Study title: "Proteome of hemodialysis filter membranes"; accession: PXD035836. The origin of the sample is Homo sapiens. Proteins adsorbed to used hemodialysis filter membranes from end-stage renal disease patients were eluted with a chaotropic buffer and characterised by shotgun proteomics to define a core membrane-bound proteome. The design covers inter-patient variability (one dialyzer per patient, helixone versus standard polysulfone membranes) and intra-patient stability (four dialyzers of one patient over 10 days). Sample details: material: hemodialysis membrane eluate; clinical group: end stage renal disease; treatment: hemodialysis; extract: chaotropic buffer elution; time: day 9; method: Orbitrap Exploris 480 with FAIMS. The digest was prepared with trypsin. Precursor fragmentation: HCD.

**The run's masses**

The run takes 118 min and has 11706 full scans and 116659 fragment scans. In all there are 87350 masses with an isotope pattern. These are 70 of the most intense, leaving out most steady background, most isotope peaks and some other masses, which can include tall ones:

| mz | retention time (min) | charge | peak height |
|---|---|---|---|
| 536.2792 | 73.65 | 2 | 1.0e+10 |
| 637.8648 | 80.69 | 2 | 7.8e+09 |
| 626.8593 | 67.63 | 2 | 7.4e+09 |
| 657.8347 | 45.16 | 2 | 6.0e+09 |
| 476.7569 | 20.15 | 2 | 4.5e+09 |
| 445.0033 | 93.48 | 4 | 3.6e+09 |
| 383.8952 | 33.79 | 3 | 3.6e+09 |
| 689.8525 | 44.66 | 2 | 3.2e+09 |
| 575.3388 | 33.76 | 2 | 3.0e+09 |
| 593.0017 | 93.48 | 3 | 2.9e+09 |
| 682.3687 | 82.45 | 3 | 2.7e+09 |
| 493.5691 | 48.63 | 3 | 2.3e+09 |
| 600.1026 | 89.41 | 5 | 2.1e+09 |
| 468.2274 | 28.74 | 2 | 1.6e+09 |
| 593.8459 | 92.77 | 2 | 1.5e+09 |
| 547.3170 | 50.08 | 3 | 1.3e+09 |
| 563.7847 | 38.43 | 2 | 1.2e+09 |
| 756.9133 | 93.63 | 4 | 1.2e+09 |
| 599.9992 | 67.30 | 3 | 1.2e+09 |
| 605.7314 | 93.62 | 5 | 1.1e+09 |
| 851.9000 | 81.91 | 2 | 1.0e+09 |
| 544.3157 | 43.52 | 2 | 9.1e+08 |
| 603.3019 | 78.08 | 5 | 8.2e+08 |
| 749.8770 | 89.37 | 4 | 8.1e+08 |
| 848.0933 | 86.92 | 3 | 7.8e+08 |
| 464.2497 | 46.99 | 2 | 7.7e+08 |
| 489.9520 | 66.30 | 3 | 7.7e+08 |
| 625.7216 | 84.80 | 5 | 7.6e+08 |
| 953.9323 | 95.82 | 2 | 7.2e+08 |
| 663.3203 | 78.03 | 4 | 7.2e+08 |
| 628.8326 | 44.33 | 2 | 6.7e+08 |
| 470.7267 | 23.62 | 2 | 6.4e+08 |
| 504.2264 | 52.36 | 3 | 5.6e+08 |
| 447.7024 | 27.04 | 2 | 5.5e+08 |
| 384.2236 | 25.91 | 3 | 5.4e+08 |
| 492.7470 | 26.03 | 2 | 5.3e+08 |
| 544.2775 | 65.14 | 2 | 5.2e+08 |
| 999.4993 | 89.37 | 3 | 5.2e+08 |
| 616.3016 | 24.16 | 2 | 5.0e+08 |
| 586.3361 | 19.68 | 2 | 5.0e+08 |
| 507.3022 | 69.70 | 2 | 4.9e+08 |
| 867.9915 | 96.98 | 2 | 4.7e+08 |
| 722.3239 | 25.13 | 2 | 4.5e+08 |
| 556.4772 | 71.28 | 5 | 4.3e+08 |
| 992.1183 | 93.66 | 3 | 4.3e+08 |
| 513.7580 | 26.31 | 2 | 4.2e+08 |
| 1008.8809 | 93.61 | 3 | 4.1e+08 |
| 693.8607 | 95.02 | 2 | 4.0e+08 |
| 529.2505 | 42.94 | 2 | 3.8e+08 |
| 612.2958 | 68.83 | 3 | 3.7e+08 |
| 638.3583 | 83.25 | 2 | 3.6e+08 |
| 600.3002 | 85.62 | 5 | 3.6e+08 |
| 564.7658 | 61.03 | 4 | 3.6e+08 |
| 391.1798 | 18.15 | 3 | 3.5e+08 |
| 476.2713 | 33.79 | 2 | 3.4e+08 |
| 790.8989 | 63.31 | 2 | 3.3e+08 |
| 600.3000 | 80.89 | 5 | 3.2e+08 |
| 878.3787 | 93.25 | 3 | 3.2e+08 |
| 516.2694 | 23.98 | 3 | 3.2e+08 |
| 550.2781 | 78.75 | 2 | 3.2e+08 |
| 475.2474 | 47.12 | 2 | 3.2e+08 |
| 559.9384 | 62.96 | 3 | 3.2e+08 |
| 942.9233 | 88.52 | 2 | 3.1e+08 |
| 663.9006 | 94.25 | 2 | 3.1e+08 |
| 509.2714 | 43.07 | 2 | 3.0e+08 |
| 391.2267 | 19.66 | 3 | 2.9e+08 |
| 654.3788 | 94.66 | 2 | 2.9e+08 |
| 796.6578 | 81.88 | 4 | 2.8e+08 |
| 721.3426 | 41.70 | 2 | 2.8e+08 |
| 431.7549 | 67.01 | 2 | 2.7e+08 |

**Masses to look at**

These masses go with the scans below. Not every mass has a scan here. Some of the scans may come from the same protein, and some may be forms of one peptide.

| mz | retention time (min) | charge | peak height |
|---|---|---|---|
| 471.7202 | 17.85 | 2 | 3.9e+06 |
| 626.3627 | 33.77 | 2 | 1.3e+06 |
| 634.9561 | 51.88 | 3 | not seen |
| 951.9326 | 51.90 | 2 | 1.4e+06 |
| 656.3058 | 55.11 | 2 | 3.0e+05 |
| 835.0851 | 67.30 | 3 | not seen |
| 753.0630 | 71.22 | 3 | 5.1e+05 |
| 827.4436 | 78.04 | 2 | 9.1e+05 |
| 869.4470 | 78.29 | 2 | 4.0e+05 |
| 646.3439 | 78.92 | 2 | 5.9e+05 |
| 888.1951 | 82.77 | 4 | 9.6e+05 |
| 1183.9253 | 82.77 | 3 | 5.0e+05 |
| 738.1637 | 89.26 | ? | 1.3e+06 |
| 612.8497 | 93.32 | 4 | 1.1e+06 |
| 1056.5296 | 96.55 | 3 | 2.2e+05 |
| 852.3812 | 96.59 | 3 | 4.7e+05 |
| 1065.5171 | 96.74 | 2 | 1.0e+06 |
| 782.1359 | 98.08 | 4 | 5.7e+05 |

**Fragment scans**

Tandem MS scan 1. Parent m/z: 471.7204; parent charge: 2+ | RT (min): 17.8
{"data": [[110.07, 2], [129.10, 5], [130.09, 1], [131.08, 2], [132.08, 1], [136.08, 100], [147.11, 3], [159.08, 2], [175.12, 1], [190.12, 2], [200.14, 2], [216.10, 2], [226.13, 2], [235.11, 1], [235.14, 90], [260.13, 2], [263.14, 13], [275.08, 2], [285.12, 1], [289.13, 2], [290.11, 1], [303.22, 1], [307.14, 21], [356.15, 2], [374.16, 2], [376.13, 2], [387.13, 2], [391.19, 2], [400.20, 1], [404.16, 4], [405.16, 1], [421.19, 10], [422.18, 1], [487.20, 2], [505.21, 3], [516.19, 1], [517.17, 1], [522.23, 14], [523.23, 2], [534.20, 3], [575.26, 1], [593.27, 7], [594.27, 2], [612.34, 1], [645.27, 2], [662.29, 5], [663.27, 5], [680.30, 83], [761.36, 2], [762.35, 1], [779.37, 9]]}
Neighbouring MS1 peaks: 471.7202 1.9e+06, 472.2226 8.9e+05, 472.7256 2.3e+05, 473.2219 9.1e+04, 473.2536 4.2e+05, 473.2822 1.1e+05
ID: YVSATNC(cam)K
Certainty: 99%
Peak annotations: y1-H2O 129.10; y1-NH3 130.09; int SA-CO 131.08; Imm-Y 136.08; y1 147.11; int SA 159.08; int TN 216.10; a2 235.14; int SAT 260.13; b2 263.14; int NC(cam) 275.08; y2-H2O 289.13; y2-NH3 290.11; y2 307.14; int TNC(cam) 376.13; y3-NH3 404.16; y3 421.19; y4-NH3 505.21; y4 522.23; y5-H2O 575.26; y5 593.27; y6-H2O 662.29; y6-NH3 663.27; y6 680.30; y7-H2O 761.36; y7-NH3 762.35; y7 779.37

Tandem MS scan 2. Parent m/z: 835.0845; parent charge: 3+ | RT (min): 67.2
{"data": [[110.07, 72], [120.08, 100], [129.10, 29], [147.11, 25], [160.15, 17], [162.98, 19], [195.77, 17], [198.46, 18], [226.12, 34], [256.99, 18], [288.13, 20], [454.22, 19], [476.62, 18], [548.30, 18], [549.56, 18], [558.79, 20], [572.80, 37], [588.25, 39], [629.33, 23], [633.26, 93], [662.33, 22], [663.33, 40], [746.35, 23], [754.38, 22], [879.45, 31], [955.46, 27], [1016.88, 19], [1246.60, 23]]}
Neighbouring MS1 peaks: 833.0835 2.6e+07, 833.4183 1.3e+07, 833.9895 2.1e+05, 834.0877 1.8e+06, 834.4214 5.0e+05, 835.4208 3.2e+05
ID: LPDERGPLEHLYSLHIPNC(cam)DK
Certainty: 90%
Peak annotations: Imm-H 110.07; y1-H2O 129.10; y1 147.11; b10(2+) 572.80; b11(2+) 629.33; y5 633.26; y6 746.35; b13(2+) 754.38; b15(2+) 879.45; y10 1246.60

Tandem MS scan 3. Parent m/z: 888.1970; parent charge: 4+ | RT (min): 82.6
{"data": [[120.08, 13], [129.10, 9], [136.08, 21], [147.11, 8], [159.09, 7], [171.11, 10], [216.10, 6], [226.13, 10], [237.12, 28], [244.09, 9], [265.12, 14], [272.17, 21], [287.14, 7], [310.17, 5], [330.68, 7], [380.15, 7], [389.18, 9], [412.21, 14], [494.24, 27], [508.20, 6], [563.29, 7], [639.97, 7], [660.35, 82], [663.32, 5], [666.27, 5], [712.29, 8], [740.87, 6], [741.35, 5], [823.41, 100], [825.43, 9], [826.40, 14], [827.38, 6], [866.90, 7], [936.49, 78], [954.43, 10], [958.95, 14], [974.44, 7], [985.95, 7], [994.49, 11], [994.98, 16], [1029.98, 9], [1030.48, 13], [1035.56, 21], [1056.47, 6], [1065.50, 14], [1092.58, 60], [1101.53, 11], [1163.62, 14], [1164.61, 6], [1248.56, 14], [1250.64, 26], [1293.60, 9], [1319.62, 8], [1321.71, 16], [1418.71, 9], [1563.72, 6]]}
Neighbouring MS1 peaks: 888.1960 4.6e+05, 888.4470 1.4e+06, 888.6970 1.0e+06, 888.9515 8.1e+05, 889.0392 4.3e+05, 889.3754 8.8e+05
ID: TYDQGFVYYRPAGGGVGAGAAAVASAGVIYPYQPR
Certainty: 99%
Peak annotations: Imm-F 120.08; Imm-Y 136.08; int AV 171.11; int SAG 216.10; a2 237.12; int DQ 244.09; b2 265.12; y2 272.17; int ASAG 287.14; y5(2+) 330.68; b3 380.15; y6(2+) 412.21; b4 508.20; y4 563.29; y5 660.35; b6 712.29; y6 823.41; y7 936.49; b19(2+) 958.95; b8 974.44; b20-NH3(2+) 985.95; b21(2+) 1029.98; b21(2+)+i 1030.48; y8 1035.56; b22(2+) 1065.50; y9 1092.58; y10 1163.62; y11 1250.64; b10 1293.60; y12 1321.71

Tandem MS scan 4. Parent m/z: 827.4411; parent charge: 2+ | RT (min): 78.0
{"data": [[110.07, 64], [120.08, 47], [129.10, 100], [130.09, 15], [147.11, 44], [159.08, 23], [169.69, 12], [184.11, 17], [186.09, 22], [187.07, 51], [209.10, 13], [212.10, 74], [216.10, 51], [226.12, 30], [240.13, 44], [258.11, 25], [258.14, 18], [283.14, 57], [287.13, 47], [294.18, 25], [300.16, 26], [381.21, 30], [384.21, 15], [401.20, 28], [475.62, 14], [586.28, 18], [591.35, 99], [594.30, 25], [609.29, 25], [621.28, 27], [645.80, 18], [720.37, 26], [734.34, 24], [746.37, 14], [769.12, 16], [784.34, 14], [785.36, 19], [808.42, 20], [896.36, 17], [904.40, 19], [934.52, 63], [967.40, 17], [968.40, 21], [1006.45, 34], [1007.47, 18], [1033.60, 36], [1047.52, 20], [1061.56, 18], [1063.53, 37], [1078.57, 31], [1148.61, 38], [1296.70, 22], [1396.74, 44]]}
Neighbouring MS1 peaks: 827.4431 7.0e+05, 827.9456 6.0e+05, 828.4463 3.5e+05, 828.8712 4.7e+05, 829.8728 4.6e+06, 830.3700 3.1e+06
ID: KETFDVTLEPLSFK
Certainty: 99%
Peak annotations: Imm-F 120.08; y1-H2O 129.10; y1-NH3 130.09; y1 147.11; b2-H2O 240.13; b2 258.14; y2 294.18; y3 381.21; y5 591.35; y8 934.52; y9 1033.60; b9 1063.53; y10 1148.61; y12 1396.74

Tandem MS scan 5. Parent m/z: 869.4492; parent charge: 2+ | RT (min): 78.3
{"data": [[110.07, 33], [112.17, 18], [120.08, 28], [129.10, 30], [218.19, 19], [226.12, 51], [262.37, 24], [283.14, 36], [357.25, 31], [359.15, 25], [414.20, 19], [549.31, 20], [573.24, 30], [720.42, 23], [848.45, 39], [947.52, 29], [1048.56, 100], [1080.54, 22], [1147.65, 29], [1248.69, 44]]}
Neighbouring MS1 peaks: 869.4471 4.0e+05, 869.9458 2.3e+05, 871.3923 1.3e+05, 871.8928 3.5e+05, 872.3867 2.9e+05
ID: VGSDMTVTVEFTNPLK
Certainty: 90%
Peak annotations: Imm-F 120.08; a2 129.10; b3-H2O 226.12; y3 357.25; b4 359.15; b6-H2O 573.24; y7 848.45; y8 947.52; y9 1048.56; y10 1147.65; y11 1248.69

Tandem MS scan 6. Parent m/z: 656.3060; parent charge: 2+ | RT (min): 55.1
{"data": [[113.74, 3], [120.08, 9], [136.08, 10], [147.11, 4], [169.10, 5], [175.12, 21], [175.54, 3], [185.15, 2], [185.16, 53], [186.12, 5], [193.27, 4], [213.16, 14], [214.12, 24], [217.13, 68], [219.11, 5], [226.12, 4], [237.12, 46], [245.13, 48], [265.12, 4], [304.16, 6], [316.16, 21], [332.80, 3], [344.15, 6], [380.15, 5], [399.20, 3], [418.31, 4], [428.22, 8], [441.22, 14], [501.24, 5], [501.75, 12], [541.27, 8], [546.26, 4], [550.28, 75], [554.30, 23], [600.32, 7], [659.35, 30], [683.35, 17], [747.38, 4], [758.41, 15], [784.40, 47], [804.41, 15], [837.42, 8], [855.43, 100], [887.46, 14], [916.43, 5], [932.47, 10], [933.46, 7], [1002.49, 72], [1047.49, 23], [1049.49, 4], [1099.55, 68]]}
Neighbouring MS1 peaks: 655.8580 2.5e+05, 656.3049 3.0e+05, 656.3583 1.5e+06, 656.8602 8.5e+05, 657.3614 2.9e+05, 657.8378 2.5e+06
ID: TYDQGFVYYR
Certainty: 95%
Peak annotations: Imm-F 120.08; Imm-Y 136.08; y1 175.12; a2 237.12; b2 265.12; b3 380.15; y3 501.24; y4 600.32; y5 747.38; y6 804.41; y7 932.47; y8 1047.49

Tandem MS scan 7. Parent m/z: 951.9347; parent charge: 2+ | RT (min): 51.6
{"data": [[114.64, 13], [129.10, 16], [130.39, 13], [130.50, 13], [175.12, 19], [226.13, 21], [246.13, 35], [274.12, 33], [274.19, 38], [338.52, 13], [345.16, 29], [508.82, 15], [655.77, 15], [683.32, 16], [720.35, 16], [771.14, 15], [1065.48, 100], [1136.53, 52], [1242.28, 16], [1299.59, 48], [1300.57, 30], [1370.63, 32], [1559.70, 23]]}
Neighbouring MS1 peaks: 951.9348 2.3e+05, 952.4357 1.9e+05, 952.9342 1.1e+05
ID: C(cam)LASTAYAPEATDYDVR
Certainty: 99%
Peak annotations: y1 175.12; a2 246.13; b2 274.12; y2 274.19; b3 345.16; y9 1065.48; y10 1136.53; y11 1299.59; y12 1370.63

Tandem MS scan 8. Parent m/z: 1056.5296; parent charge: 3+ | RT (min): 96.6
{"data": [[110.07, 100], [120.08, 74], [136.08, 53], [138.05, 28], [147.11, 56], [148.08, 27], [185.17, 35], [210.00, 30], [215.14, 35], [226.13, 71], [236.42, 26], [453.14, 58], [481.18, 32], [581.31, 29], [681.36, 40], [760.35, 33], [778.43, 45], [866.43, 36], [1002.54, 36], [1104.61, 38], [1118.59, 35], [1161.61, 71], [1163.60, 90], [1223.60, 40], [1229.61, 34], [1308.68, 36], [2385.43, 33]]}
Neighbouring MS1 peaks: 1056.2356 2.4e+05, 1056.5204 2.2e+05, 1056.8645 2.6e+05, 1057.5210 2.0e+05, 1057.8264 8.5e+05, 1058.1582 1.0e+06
ID: INNPELLGQYMIDAGTEFGPGTAYGNALIK
Certainty: 60%
Other candidates: something else - 40%
Peak annotations: Imm-F 120.08; Imm-Y 136.08; y1 147.11; y12(2+) 581.31; b6 681.36; y7 778.43; y11 1104.61; y12 1161.61; y13 1308.68

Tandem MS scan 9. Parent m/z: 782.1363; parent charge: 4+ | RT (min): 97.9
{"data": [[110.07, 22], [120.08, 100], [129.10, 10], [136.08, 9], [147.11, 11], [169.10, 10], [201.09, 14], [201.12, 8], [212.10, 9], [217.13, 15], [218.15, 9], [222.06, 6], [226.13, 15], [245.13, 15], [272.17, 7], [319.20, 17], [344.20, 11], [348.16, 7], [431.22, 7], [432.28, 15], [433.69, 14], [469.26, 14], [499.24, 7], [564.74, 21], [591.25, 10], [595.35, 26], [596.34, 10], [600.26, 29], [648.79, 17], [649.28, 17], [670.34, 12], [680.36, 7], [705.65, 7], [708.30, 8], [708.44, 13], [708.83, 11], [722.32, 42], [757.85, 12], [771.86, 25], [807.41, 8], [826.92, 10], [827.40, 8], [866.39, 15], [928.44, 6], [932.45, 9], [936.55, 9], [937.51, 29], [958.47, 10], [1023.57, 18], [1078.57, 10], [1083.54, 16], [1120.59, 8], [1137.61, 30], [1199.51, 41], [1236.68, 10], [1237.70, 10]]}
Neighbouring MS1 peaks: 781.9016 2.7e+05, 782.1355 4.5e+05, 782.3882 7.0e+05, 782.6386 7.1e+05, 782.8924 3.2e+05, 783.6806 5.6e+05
ID: HGHVC(cam)FQFDAPFVFAEVNSDLIYITAK
Certainty: 99%
Peak annotations: Imm-H 110.07; Imm-F 120.08; y1-H2O 129.10; Imm-Y 136.08; y1 147.11; int AP 169.10; int AE 201.09; y2-NH3 201.12; int PF-CO 217.13; y2 218.15; int PF 245.13; y3 319.20; int PFV 344.20; int FAE 348.16; b4 431.22; y4 432.28; b7(2+) 433.69; b9(2+) 564.74; b5 591.25; y5 595.35; b10(2+) 600.26; b11(2+) 648.79; b11(2+)+i 649.28; y6 708.44; b12(2+) 722.32; b13(2+) 771.86; y8 936.55; y9 1023.57; y10-NH3 1120.59; y10 1137.61; b10 1199.51; y11 1236.68

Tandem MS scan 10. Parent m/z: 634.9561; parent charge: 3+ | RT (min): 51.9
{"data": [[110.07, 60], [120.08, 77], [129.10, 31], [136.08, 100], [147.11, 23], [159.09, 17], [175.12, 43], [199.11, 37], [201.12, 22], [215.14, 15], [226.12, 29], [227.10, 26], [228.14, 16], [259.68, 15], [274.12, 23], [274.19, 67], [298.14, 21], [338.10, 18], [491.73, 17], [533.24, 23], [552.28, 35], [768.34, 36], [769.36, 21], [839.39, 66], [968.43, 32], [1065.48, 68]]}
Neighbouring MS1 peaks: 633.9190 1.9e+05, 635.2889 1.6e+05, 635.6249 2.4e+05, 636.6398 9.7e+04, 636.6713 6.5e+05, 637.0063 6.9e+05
The same neutral mass as scan 7, at another charge and at about the same time. Shared peaks include that scan's b2, y1, y2 and y9.
ID: C(cam)LASTAYAPEATDYDVR
Certainty: 99%
Peak annotations: Imm-Y 136.08; y1 175.12; int PE-CO 199.11; int PE 227.10; b2 274.12; y2 274.19; int APE 298.14; b5 533.24; y4 552.28; y6 768.34; y7 839.39; y8 968.43; y9 1065.48

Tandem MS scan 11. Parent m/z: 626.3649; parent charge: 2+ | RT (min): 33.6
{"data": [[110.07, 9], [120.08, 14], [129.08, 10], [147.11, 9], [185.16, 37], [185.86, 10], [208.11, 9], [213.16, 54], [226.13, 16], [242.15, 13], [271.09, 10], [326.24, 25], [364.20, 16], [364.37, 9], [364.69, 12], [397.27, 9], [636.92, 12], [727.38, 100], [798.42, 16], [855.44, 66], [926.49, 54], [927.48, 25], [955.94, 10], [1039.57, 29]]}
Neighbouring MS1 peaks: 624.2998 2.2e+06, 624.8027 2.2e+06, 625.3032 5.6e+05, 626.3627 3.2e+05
ID: VLLAGAPQAQQR
Certainty: 90%
Peak annotations: a2 185.16; b2 213.16; int LAG 242.15; b3 326.24; y6(2+) 364.20; y6 727.38; y7 798.42; y8 855.44; y9 926.49; y10 1039.57

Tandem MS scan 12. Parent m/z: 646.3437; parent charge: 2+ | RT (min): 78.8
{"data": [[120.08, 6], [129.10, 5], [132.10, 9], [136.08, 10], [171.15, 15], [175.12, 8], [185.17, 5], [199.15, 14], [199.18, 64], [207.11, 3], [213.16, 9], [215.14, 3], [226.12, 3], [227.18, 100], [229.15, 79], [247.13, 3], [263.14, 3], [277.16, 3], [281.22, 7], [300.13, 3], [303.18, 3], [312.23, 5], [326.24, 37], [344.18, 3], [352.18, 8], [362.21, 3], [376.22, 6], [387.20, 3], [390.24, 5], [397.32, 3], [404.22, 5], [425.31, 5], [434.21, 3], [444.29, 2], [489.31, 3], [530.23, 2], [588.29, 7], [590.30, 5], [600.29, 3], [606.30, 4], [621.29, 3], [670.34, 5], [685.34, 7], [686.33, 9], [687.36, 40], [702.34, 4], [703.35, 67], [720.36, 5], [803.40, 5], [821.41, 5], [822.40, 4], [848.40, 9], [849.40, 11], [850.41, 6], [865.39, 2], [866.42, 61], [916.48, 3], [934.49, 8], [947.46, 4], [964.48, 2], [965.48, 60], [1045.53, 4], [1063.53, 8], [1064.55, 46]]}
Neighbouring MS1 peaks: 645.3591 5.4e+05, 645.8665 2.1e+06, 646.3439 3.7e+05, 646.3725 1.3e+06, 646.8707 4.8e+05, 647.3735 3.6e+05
ID: KETFDVTLEPL
Certainty: 99%
Peak annotations: Imm-F 120.08; y1 132.10; y2 229.15; b5 621.29; b6-H2O 702.34; b6 720.36; b7-H2O 803.40; b7 821.41; b8-H2O 916.48; b8 934.49; b9-H2O 1045.53; b9 1063.53

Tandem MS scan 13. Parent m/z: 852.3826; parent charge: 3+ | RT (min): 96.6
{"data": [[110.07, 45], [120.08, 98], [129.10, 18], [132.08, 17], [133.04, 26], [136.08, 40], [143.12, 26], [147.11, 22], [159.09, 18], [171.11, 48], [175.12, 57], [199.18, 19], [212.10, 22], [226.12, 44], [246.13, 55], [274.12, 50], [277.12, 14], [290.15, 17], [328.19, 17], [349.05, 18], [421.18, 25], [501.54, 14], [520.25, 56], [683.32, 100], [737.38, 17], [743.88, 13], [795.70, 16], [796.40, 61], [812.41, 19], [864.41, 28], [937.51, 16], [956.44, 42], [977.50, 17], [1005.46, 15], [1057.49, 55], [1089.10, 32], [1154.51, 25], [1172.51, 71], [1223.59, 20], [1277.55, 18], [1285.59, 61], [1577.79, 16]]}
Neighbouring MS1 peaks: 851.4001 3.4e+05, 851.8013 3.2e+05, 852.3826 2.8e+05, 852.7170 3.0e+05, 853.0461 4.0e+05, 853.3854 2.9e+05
ID: SWSYGQFEDGILDTC(cam)LYVMDR
Certainty: 99%
Peak annotations: Imm-F 120.08; Imm-C(cam) 133.04; Imm-Y 136.08; int GI-CO 143.12; Imm-W 159.09; int GI 171.11; y1 175.12; a2 246.13; b2 274.12; int FE 277.12; y2 290.15; y3 421.18; y4 520.25; y5 683.32; y6 796.40; y7 956.44; y8 1057.49; y9-H2O 1154.51; y9 1172.51; y10 1285.59

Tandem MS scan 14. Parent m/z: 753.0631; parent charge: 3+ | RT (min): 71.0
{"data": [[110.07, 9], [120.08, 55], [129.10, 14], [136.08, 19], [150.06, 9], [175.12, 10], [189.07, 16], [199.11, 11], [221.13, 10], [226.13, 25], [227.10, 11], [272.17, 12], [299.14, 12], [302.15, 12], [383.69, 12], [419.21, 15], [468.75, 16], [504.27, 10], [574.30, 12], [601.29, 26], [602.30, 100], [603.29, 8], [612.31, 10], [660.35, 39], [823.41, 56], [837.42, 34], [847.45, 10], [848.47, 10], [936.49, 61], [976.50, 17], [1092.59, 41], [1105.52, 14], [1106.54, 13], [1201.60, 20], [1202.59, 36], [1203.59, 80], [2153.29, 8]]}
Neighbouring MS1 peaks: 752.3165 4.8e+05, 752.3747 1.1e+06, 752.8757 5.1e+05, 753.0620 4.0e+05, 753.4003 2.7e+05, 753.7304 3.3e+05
Relative to scan 3, the neutral mass is about 1292.59 Da lighter. The peaks in common include scan 3's y2, y5, y6 and y9.
ID: PAGGGVGAGAAAVASAGVIYPYQPR
Certainty: 90%
Peak annotations: Imm-Y 136.08; y1 175.12; y2 272.17; y7(2+) 468.75; y5 660.35; y6 823.41; b12 837.42; b13 936.49; y9 1092.59

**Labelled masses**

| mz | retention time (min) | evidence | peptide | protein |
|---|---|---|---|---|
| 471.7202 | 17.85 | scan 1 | YVSATNC(cam)K | LOXL1 |
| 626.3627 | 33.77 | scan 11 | VLLAGAPQAQQR | LOXL1 |
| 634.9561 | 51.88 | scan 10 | C(cam)LASTAYAPEATDYDVR | LOXL1 |
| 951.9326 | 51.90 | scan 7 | C(cam)LASTAYAPEATDYDVR | LOXL1 |
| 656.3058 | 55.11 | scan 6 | TYDQGFVYYR | LOXL1 |
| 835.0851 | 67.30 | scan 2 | LPDERGPLEHLYSLHIPNC(cam)DK | IGFBP2 |
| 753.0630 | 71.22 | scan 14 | PAGGGVGAGAAAVASAGVIYPYQPR | LOXL1 |
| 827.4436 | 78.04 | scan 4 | KETFDVTLEPLSFK | F13A1 |
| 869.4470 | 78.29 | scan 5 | VGSDMTVTVEFTNPLK | F13A1 |
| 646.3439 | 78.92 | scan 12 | KETFDVTLEPL | F13A1 |
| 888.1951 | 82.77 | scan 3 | TYDQGFVYYRPAGGGVGAGAAAVASAGVIYPYQPR | LOXL1 |
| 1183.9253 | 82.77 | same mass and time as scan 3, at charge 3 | TYDQGFVYYRPAGGGVGAGAAAVASAGVIYPYQPR | LOXL1 |
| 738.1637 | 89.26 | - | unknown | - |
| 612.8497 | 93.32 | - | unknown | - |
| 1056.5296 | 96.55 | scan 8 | INNPELLGQYMIDAGTEFGPGTAYGNALIK (uncertain) | SH3GLB1, if the peptide is right |
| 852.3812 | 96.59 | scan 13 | SWSYGQFEDGILDTC(cam)LYVMDR | F13A1 |
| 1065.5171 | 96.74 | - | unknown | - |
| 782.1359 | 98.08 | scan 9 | HGHVC(cam)FQFDAPFVFAEVNSDLIYITAK | F13A1 |

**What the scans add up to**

- Scans 1, 3, 6, 7, 10, 11 and 14: 6 peptides of Lysyl oxidase homolog 1 (LOXL1, Q08397). These scans cover residues 75-86, 197-231, 401-417 and 563-570 of its 574 residues.
- Scans 4, 5, 9, 12 and 13: 5 peptides of Coagulation factor XIII A chain (F13A1, P00488). These scans cover residues 225-245, 420-446, 571-584 and 643-658 of its 732 residues.